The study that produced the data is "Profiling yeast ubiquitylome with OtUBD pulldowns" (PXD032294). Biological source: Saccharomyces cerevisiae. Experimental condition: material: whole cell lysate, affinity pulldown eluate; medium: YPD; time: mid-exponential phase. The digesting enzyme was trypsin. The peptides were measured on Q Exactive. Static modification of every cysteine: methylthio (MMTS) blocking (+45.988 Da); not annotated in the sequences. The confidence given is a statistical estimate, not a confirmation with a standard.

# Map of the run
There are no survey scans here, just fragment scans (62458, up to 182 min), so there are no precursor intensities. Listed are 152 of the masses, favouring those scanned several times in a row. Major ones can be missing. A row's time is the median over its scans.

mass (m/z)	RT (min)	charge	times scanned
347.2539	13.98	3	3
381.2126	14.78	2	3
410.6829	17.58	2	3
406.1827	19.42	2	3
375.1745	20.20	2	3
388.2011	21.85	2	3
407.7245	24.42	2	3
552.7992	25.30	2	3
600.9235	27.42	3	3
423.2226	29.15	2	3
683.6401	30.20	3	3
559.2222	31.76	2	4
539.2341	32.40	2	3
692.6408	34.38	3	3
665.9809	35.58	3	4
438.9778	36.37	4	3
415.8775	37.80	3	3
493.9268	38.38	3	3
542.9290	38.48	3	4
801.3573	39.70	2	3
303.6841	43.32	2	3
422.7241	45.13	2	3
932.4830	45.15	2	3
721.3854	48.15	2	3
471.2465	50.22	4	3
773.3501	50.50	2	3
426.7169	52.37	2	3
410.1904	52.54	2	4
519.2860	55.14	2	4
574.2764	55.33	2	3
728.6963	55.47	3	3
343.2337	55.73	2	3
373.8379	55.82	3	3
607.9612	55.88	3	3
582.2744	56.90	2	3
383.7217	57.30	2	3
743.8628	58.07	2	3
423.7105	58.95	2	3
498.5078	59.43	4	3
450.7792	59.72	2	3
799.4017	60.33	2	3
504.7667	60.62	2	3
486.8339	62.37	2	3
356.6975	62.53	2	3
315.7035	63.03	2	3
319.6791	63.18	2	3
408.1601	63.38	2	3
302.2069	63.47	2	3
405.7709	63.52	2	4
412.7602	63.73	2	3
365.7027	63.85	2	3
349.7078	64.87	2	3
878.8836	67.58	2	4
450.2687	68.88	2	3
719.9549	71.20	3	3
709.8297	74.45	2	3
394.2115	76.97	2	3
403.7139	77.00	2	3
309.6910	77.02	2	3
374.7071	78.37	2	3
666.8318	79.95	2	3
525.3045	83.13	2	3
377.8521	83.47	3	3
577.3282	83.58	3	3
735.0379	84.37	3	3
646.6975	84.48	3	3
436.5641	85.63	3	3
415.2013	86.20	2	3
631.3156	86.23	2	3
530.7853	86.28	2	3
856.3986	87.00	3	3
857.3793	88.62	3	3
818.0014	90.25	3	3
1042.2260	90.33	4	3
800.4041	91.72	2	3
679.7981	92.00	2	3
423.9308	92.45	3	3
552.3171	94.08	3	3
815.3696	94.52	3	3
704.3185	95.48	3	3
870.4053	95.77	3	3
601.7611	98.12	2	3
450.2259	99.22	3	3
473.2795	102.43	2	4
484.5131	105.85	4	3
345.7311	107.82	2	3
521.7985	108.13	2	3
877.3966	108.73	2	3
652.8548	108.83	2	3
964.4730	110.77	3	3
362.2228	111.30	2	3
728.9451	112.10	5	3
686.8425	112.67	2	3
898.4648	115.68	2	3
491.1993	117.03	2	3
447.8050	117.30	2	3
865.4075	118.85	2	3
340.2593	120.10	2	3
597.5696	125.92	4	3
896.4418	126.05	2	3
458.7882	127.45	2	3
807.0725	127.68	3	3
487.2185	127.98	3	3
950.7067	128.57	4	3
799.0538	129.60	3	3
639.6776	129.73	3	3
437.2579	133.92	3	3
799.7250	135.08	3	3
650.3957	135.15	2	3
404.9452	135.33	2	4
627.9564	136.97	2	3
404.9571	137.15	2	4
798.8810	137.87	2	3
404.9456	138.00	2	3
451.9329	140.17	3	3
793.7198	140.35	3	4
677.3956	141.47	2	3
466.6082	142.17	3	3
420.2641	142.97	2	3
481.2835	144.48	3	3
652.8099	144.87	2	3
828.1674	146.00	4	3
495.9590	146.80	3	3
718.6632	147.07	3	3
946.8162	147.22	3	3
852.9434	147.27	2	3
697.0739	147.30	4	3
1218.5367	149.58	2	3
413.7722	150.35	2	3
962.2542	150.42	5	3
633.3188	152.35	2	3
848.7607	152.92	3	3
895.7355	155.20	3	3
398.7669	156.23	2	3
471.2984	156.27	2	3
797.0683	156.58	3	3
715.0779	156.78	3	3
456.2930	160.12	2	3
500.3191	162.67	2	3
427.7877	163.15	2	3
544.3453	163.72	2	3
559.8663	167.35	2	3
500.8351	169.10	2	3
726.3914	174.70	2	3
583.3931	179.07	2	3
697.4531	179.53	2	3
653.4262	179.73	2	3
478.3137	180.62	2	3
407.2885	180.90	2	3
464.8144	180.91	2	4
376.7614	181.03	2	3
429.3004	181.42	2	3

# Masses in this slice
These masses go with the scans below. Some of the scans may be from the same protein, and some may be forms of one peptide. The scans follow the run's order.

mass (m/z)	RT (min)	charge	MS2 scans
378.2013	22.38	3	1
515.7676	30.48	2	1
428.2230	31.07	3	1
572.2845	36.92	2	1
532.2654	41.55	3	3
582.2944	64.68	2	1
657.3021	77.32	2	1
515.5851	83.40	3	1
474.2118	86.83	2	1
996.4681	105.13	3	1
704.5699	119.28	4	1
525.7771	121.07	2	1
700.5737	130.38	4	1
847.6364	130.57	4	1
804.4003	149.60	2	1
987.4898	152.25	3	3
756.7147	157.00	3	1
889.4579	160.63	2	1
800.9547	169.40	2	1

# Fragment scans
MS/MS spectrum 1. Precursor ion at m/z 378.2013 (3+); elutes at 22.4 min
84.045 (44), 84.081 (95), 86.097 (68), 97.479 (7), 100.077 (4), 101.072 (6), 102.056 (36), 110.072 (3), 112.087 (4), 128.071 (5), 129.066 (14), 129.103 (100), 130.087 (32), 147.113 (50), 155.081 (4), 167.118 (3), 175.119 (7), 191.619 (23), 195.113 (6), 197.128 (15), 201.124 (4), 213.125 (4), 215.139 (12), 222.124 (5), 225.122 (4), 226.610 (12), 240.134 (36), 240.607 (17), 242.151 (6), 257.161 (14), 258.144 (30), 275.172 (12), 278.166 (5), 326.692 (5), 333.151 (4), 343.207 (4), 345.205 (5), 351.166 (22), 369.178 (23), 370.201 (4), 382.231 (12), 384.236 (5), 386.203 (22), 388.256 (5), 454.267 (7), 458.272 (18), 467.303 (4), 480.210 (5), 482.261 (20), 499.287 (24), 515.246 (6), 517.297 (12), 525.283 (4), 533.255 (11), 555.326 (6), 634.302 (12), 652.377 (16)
Marked peaks: 147.11 y1 | 275.17 y2 | 533.26 y4 | 634.30 y5 | 257.16 b2 | 386.20 b3 | 499.29 b4 | 129.10 y1-H2O | 130.09 y1-NH3 | 258.14 y2-NH3 | 515.25 y4-H2O | 240.13 b2-NH3 | 369.18 b3-NH3 | 482.26 b4-NH3 | 84.05 imm E-H2O | 84.08 imm K-NH3 | 86.10 imm L/I | 101.07 imm Q | 102.06 imm E
What it could be:
* KQELTEEQK (99%)
From: Plasma membrane iron permease (FTR1, P40088)

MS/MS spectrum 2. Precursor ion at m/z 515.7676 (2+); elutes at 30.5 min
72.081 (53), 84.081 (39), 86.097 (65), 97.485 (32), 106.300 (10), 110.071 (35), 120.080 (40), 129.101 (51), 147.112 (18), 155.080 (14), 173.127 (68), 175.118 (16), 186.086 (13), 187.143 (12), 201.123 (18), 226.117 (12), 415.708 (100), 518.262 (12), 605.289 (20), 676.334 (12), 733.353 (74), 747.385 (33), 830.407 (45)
Marked peaks: 175.12 y1 | 518.26 y4 | 605.29 y5 | 676.33 y6 | 733.35 y7 | 830.41 y8 | 415.71 y8^2+ | 201.12 b2 | 173.13 a2 | 155.08 internal PG | 226.12 internal PGA | 86.10 imm L/I
What it could be:
* SIPGASSQQR (99%)
From: Phosphatidylinositol 4,5-bisphosphate 5-phosphatase INP51 (INP51, P40559)

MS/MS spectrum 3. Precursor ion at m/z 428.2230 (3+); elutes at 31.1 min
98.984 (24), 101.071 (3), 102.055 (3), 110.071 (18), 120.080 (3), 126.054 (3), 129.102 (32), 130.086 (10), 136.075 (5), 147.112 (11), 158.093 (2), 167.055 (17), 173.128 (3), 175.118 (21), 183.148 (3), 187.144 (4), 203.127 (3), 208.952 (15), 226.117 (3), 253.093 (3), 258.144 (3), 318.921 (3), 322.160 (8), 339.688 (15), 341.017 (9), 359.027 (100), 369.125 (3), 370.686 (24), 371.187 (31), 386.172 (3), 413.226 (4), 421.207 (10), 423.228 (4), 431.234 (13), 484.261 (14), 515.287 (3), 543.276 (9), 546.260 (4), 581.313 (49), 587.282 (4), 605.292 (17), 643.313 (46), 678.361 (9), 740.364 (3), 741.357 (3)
Marked peaks: 175.12 y1 | 413.23 y3 | 484.26 y4 | 581.31 y5 | 678.36 y6 | 339.69 y6^2+ | 421.21 b3 | 605.29 b5 | 158.09 y1-NH3 | 587.28 b5-H2O | 546.26 b10-NH3^2+ | 102.06 imm E | 110.07 imm H | 136.08 imm Y
What it could be:
* KYEPSPPATHR (99%)
From: Peptidyl-prolyl cis-trans isomerase CPR4 (CPR4, P25334)

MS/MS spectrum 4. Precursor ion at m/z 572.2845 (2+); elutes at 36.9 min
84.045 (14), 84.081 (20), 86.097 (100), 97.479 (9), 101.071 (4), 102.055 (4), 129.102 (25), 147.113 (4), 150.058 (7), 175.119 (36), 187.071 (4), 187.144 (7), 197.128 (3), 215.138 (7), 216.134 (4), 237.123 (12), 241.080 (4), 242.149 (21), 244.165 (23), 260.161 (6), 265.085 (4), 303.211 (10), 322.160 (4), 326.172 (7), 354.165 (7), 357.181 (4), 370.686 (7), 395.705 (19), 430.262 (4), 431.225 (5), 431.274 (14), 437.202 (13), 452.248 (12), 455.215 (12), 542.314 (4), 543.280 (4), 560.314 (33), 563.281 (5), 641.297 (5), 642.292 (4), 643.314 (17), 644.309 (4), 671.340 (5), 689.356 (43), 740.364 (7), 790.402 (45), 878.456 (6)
Marked peaks: 175.12 y1 | 303.21 y2 | 431.27 y3 | 560.31 y4 | 689.36 y5 | 790.40 y6 | 395.71 y6^2+ | 452.25 y7^2+ | 241.08 b2 | 354.17 b3 | 455.22 b4 | 671.34 y5-H2O | 437.20 b4-H2O | 84.05 a1 | 326.17 a3 | 563.28 prec-H2O^2+ | 187.14 internal LT-CO | 197.13 internal LT-H2O | 215.14 internal LT | 84.08 imm K-NH3 | 86.10 imm L/I | 101.07 imm Q | 102.06 imm E
What it could be:
* (pyro)-QELTEEQKR (99%)
From: Plasma membrane iron permease (FTR1, P40088)

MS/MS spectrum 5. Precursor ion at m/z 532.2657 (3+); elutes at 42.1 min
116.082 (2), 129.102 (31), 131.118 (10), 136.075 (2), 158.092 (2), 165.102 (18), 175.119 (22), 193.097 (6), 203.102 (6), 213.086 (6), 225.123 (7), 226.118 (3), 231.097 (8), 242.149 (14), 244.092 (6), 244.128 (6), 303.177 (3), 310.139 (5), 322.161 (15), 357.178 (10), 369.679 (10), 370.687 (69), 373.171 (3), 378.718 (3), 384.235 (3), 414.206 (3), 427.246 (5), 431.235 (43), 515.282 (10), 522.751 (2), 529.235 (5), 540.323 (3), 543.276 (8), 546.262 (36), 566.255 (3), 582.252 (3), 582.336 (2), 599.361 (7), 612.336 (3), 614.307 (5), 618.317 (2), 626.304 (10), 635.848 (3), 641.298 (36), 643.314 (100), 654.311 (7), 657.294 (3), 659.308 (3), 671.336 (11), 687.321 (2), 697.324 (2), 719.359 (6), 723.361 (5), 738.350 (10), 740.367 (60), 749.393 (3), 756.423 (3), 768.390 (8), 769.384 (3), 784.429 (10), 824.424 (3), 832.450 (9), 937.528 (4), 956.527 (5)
Marked peaks: -
What it could be: no peptide assigned

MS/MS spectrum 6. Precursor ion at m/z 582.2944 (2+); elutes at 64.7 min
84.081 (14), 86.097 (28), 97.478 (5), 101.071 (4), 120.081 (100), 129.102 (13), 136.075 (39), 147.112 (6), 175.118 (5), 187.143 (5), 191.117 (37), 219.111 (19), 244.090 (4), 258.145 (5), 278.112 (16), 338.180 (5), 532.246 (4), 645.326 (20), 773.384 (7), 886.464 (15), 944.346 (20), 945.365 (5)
Marked peaks: 175.12 y1 | 532.25 y4 | 645.33 y5 | 773.38 y6 | 886.46 y7 | 278.11 b2 | 86.10 imm L/I | 101.07 imm Q | 136.08 imm Y
What it could be:
* YNIQLENNR (99%)
From: Glucan endo-1,3-beta-D-glucosidase 2 (ACF2, Q12168)

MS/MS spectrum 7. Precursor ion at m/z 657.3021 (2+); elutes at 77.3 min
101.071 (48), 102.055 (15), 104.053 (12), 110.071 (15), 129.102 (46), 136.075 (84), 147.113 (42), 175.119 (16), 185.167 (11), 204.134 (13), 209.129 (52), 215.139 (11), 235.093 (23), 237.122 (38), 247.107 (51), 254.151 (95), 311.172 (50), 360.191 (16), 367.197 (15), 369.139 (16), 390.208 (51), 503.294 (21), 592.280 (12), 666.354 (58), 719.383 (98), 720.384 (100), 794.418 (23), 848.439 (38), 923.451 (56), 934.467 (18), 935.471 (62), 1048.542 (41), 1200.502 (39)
Marked peaks: 175.12 y1 | 390.21 y3 | 503.29 y4 | 666.35 y5 | 794.42 y6 | 923.45 y7 | 1200.50 y9 | 235.09 a2 | 101.07 imm Q | 102.06 imm E | 136.08 imm Y
What it could be:
* ICQEQYLTNR (99%)
From: Nucleus export protein BRL1 (BRL1, P38770)

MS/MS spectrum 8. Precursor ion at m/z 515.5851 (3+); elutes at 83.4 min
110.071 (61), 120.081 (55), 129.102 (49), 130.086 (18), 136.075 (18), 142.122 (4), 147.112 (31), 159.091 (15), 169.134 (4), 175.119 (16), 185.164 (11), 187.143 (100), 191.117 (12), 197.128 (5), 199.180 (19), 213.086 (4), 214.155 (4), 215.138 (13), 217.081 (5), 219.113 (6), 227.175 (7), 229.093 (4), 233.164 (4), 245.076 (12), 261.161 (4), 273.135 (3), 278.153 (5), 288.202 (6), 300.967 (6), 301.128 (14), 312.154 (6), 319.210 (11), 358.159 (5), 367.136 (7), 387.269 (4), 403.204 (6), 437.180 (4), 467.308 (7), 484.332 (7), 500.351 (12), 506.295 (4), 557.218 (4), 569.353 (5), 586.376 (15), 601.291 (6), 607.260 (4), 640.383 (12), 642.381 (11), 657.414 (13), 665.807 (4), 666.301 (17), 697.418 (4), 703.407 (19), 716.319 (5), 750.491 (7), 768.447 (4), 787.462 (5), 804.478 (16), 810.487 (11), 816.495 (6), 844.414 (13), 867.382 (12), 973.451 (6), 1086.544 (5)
Marked peaks: 147.11 y1 | 278.15 y2 | 601.29 y4 | 716.32 y5 | 844.41 y6 | 973.45 y7 | 1086.54 y8 | 665.81 y10^2+ | 215.14 b2 | 129.10 y1-H2O | 130.09 y1-NH3 | 197.13 b2-H2O | 312.15 b3-H2O | 187.14 a2 | 358.16 internal LDE | 110.07 imm H | 159.09 imm W
What it could be:
* TLDEIEKDHWMK (99%)
From: Probable intramembrane protease YKL100C (YKL100C, P34248)

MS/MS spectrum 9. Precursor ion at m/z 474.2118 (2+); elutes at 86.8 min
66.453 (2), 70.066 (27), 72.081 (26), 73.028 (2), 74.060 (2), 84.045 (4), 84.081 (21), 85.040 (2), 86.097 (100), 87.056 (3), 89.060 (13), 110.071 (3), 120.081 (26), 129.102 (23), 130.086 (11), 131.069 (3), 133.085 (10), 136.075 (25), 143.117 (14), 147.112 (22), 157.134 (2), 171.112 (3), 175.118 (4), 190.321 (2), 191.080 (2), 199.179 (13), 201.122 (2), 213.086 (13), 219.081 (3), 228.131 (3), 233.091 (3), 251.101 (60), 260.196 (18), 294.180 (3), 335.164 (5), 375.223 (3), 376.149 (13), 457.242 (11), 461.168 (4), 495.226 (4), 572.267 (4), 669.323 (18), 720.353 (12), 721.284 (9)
Marked peaks: 147.11 y1 | 294.18 y2 | 457.24 y3 | 572.27 y4 | 669.32 y5 | 335.16 y5^2+ | 376.15 b3 | 129.10 y1-H2O | 130.09 y1-NH3 | 251.10 a2 | 213.09 internal PD | 70.07 imm P | 84.08 imm K-NH3 | 120.08 imm F | 136.08 imm Y
What it could be:
* DYPDYFK (99%)
From: Nuclear protein STH1/NPS1 (STH1, P32597)

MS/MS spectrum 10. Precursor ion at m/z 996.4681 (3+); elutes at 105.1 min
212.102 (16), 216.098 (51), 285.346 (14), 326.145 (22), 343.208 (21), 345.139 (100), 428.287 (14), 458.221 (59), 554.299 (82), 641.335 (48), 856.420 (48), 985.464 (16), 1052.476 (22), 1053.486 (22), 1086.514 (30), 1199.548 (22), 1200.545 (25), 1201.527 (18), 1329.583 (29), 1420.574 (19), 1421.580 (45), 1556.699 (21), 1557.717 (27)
Marked peaks: 343.21 y3 | 554.30 y5 | 641.34 y6 | 856.42 y8 | 985.46 y9 | 1086.51 y10 | 1329.58 y12 | 1556.70 y15 | 1052.48 b11-NH3 | 216.10 internal TGG | 326.15 internal PNN | 345.14 internal NET | 458.22 internal LNET | 1053.49 b11-NH3 13C
What it could be:
* NLPNNISTTGGNTFGGLNETENTSPNPAR (90%)
From: Endosomal/prevacuolar sodium/hydrogen exchanger (NHX1, Q04121)

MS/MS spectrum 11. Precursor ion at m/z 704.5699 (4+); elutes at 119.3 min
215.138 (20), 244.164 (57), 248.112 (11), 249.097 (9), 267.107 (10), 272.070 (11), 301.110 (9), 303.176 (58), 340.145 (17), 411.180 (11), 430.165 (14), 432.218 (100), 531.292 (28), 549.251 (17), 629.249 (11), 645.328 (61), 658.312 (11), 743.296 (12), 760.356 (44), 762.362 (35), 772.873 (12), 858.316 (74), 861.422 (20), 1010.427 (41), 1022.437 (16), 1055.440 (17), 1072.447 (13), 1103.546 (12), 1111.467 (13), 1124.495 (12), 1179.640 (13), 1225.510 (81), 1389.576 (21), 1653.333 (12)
Marked peaks: 303.18 y2 | 432.22 y3 | 531.29 y4 | 645.33 y5 | 760.36 y6 | 1022.44 y8 | 1389.58 y11 | 340.15 b3 | 411.18 b4 | 629.25 b6 | 743.30 b7 | 858.32 b8 | 1072.45 b10 | 1055.44 b10-NH3 | 215.14 internal LT | 249.10 internal HE-H2O | 267.11 internal HE
What it could be:
* AMHAM(ox)ANDLTIIQHETCLDNVEQR (98%)
From: ER membrane protein complex subunit 3 (EMC3, P36039)

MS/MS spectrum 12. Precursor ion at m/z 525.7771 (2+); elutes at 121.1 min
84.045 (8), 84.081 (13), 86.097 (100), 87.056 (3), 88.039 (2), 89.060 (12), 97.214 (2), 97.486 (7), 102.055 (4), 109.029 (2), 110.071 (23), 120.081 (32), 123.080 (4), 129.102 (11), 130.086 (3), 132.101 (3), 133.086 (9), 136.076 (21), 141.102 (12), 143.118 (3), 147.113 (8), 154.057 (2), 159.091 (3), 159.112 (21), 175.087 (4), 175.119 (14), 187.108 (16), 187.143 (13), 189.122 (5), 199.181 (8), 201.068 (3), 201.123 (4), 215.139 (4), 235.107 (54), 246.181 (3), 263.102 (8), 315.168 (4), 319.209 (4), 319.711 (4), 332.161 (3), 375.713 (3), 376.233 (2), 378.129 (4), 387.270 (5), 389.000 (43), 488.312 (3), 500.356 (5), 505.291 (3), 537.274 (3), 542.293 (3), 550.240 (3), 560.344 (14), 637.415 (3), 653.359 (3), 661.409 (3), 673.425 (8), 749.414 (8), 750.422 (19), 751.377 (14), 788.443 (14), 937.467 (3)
Marked peaks: 147.11 y1 | 246.18 y2 | 560.34 y5 | 673.43 y6 | 788.44 y7 | 263.10 b2 | 378.13 b3 | 129.10 y1-H2O | 130.09 y1-NH3 | 88.04 a1 | 235.11 a2 | 315.17 internal ISN | 84.08 imm K-NH3 | 86.10 imm L/I | 87.06 imm N | 120.08 imm F
What it could be:
* DFDISNIVK (99%)
From: Phosphatidylinositol 4,5-bisphosphate 5-phosphatase INP51 (INP51, P40559)

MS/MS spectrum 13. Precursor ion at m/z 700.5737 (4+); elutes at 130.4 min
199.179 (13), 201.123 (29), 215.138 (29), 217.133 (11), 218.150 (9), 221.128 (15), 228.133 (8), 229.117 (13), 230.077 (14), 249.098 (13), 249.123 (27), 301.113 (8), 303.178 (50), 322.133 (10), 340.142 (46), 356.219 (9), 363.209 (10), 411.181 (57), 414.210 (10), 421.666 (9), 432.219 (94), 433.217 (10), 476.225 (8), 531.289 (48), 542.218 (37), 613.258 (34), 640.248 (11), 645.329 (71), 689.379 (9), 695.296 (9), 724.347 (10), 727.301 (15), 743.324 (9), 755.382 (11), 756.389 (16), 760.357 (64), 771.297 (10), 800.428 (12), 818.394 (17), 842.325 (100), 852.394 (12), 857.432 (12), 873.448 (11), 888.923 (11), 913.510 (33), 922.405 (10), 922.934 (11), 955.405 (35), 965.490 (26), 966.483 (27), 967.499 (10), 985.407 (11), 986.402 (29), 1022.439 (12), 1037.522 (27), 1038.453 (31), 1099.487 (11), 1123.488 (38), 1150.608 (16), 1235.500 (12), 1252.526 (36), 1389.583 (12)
Against scan 11, the neutral mass is about 15.98 Da lighter. The peaks in common include scan 11's b4, y2, y3, y4, y5, y6, y8 and y11. Shifted by that mass: that scan's b6 to 613.26, b7 to 727.30, b8 to 842.33.
Marked peaks: 303.18 y2 | 432.22 y3 | 531.29 y4 | 645.33 y5 | 760.36 y6 | 873.45 y7 | 1022.44 y8 | 1123.49 y9 | 1252.53 y10 | 1389.58 y11 | 695.30 y11^2+ | 922.93 y15^2+ | 340.14 b3 | 411.18 b4 | 542.22 b5 | 613.26 b6 | 727.30 b7 | 842.33 b8 | 421.67 b8^2+ | 955.41 b9 | 414.21 y3-H2O | 743.32 y6-NH3 | 1235.50 y10-NH3 | 322.13 b3-H2O | 1038.45 b10-H2O | 201.12 internal DL-CO | 215.14 internal LT | 229.12 internal DL | 230.08 internal ND | 301.11 internal AND
What it could be:
* AMHAMANDLTIIQHETCLDNVEQR (99%)
From: ER membrane protein complex subunit 3 (EMC3, P36039)

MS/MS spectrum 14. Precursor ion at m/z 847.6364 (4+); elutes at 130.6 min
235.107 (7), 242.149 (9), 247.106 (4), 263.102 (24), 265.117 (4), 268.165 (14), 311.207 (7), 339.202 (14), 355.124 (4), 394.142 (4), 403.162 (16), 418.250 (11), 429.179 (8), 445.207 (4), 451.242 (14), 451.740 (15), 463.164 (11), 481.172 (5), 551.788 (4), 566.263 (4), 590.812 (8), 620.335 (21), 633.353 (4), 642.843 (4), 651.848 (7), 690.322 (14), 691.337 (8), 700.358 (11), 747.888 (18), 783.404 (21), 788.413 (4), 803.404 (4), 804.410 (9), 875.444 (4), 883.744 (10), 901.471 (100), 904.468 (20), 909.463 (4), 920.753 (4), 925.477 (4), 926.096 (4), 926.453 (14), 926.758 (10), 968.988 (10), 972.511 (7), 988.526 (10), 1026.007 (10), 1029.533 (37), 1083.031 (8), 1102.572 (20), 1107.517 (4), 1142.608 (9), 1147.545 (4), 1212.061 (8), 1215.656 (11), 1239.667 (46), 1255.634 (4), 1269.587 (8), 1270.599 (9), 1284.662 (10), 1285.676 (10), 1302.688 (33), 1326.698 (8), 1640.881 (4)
Marked peaks: 418.25 y6^2+ | 590.81 y9^2+ | 747.89 y12^2+ | 783.40 y13^2+ | 904.47 y15^2+ | 968.99 y16^2+ | 1026.01 y17^2+ | 1083.03 y18^2+ | 1147.55 y19^2+ | 1212.06 y20^2+ | 1269.59 y21^2+ | 263.10 b2 | 394.14 b3 | 481.17 b4 | 463.16 b4-H2O | 235.11 a2
What it could be:
* FDMSLQQDEENNELEAGEKSEEFRPFIR (90%)
From: Protein RER1 (RER1, P25560)

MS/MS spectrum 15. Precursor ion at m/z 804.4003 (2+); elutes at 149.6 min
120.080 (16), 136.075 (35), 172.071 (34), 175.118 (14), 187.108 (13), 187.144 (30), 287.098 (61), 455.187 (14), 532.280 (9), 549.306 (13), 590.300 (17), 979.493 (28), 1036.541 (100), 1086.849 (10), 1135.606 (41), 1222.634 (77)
Marked peaks: 175.12 y1 | 549.31 y4 | 1036.54 y9 | 1135.61 y10 | 1222.63 y11 | 172.07 b2 | 287.10 b3 | 532.28 y4-NH3 | 455.19 b5-H2O | 187.11 internal VS | 120.08 imm F
What it could be:
* NGDVSVGSTLENIFR (90%)
From: Peptidyl-prolyl cis-trans isomerase CPR4 (CPR4, P25334)

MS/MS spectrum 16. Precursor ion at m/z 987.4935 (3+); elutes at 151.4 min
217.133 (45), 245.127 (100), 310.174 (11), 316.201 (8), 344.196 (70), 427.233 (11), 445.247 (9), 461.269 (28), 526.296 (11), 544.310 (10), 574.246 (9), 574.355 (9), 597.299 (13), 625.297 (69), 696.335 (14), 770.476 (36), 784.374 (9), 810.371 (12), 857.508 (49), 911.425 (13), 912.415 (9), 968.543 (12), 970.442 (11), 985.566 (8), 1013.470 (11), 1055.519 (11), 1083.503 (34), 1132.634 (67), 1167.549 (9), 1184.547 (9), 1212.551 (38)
Marked peaks: 461.27 y4 | 574.36 y5 | 770.48 y7 | 857.51 y8 | 985.57 y9 | 1132.63 y10 | 574.25 b6 | 970.44 b10 | 968.54 y9-NH3
What it could be:
* TPSSSNPLADSQVNSDNIFQSPVLSNLK at M+1 (85%)
From: Glucan endo-1,3-beta-D-glucosidase 2 (ACF2, Q12168)

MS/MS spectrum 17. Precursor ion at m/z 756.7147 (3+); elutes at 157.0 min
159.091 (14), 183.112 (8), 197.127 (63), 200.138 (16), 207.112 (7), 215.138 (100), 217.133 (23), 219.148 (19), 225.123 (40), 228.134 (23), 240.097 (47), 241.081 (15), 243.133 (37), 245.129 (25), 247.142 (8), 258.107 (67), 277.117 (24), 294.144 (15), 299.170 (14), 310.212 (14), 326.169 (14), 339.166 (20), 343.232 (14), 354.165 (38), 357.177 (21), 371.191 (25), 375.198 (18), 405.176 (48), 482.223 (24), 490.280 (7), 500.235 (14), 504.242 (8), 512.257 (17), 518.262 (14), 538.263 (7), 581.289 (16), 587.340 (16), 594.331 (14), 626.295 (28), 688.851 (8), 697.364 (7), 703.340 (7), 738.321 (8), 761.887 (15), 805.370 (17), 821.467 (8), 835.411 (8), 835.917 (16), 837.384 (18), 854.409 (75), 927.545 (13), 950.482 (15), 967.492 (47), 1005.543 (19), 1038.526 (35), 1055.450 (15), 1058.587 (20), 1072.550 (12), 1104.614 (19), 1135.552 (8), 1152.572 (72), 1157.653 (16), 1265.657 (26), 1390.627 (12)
Marked peaks: 375.20 y3 | 512.26 y4 | 626.30 y5 | 854.41 y7 | 967.49 y8 | 1038.53 y9 | 1152.57 y10 | 1265.66 y11 | 697.36 y12^2+ | 761.89 y13^2+ | 835.41 y14^2+ | 243.13 b2 | 500.24 b4 | 738.32 y6-NH3 | 837.38 y7-NH3 | 1135.55 y10-NH3 | 688.85 y12-NH3^2+ | 225.12 b2-H2O | 354.17 b3-H2O | 482.22 b4-H2O | 581.29 b5-H2O | 215.14 a2 | 200.14 internal QV-CO | 219.15 internal VF-CO | 228.13 internal QV | 240.10 internal EQ-H2O | 247.14 internal VF | 258.11 internal EQ | 277.12 internal FE | 299.17 internal INA | 339.17 internal EQV-H2O | 357.18 internal EQV | 371.19 internal LEQ | 405.18 internal FEQ | 504.24 internal EQVF | 518.26 internal FEQI | 835.92 y14^2+ 13C
What it could be:
* ELEQVFEQINAIVENHNNK (99%)
From: Probable intramembrane protease YKL100C (YKL100C, P34248)

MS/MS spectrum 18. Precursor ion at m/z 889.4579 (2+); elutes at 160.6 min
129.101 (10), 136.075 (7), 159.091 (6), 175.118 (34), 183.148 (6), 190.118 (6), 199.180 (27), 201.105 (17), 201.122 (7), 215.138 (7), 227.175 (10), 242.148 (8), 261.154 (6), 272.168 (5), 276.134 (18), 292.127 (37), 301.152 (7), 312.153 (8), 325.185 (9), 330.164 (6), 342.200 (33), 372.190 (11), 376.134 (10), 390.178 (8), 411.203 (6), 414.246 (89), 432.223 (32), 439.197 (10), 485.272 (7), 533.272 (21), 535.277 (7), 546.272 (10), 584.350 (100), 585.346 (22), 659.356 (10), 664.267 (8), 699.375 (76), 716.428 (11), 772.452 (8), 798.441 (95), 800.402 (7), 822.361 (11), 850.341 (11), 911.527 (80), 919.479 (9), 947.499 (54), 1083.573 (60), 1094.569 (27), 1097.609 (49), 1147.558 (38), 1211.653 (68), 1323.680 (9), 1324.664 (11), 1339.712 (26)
Marked peaks: 175.12 y1 | 414.25 y4 | 584.35 y6 | 699.38 y7 | 798.44 y8 | 911.53 y9 | 1097.61 y10 | 1211.65 y11 | 1339.71 y12 | 292.13 b3 | 439.20 b4 | 664.27 b6-NH3 | 850.34 b7-NH3 | 411.20 a4 | 276.13 internal FQ | 390.18 internal FQN | 159.09 imm W
What it could be:
* SGFFQNWLVDGLPAAR (99%)
From: Transmembrane 9 superfamily member 2 (TMN2, Q04562)

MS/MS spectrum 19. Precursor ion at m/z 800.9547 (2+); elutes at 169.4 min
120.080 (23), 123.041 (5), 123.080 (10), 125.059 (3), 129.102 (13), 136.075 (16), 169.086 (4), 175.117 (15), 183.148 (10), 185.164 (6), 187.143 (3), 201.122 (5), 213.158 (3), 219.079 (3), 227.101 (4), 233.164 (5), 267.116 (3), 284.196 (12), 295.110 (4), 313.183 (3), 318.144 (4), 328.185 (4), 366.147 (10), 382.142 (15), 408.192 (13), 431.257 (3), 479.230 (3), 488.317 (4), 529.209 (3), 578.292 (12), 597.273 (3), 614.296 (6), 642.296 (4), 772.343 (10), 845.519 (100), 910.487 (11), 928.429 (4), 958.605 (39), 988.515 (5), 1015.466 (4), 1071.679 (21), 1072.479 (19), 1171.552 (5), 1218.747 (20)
Marked peaks: 175.12 y1 | 488.32 y4 | 845.52 y7 | 958.61 y8 | 1071.68 y9 | 1218.75 y10 | 382.14 b3 | 529.21 b4 | 642.30 b5 | 318.14 b3-CH4SO | 578.29 b5-CH4SO | 614.30 a5 | 185.16 internal VL-CO | 201.12 internal TV | 213.16 internal VL | 219.08 internal AM(ox) | 267.12 internal M(ox)F-CO | 295.11 internal M(ox)F | 366.15 internal AM(ox)F | 408.19 internal M(ox)FL | 479.23 internal AM(ox)FL | 120.08 imm F | 136.08 imm Y
What it could be:
* YAM(ox)FLLPFITVLR at M+1 (99%)
From: Plasma membrane iron permease (FTR1, P40088)

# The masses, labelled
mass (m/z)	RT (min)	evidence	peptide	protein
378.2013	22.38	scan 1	KQELTEEQK	FTR1
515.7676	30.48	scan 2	SIPGASSQQR	INP51
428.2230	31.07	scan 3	KYEPSPPATHR	CPR4
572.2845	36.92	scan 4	(pyro)-QELTEEQKR	FTR1
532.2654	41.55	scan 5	unknown	-
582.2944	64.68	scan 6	YNIQLENNR	ACF2
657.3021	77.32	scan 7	ICQEQYLTNR	BRL1
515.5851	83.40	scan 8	TLDEIEKDHWMK	YKL100C
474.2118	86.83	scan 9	DYPDYFK	STH1
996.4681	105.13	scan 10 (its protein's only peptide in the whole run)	NLPNNISTTGGNTFGGLNETENTSPNPAR	NHX1 (rests on one peptide)
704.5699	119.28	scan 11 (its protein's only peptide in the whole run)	AMHAM(ox)ANDLTIIQHETCLDNVEQR	EMC3 (rests on one peptide)
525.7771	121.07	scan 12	DFDISNIVK	INP51
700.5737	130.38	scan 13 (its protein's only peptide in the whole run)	AMHAMANDLTIIQHETCLDNVEQR	EMC3 (rests on one peptide)
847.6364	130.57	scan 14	FDMSLQQDEENNELEAGEKSEEFRPFIR	RER1
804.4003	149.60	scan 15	NGDVSVGSTLENIFR	CPR4
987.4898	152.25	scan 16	TPSSSNPLADSQVNSDNIFQSPVLSNLK at M+1	ACF2
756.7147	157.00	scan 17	ELEQVFEQINAIVENHNNK	YKL100C
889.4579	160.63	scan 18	SGFFQNWLVDGLPAAR	TMN2
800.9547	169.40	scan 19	YAM(ox)FLLPFITVLR at M+1	FTR1

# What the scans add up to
- Scans 1, 4 and 19: 3 peptides of Plasma membrane iron permease (FTR1, P40088). These scans cover residues 145-157 and 343-352 of its 404 residues.
- Scans 2 and 12: 2 peptides of Phosphatidylinositol 4,5-bisphosphate 5-phosphatase INP51 (INP51, P40559). These scans cover residues 28-37 and 165-173 of its 946 residues.
- Scans 3 and 15: 2 peptides of Peptidyl-prolyl cis-trans isomerase CPR4 (CPR4, P25334). These scans cover residues 38-48 and 249-263 of its 318 residues.
- Scans 6 and 16: 2 peptides of Glucan endo-1,3-beta-D-glucosidase 2 (ACF2, Q12168). These scans cover residues 58-85 and 258-266 of its 779 residues.
- Scans 8 and 17: 2 peptides of Probable intramembrane protease YKL100C (YKL100C, P34248). These scans cover residues 35-53 and 269-280 of its 587 residues.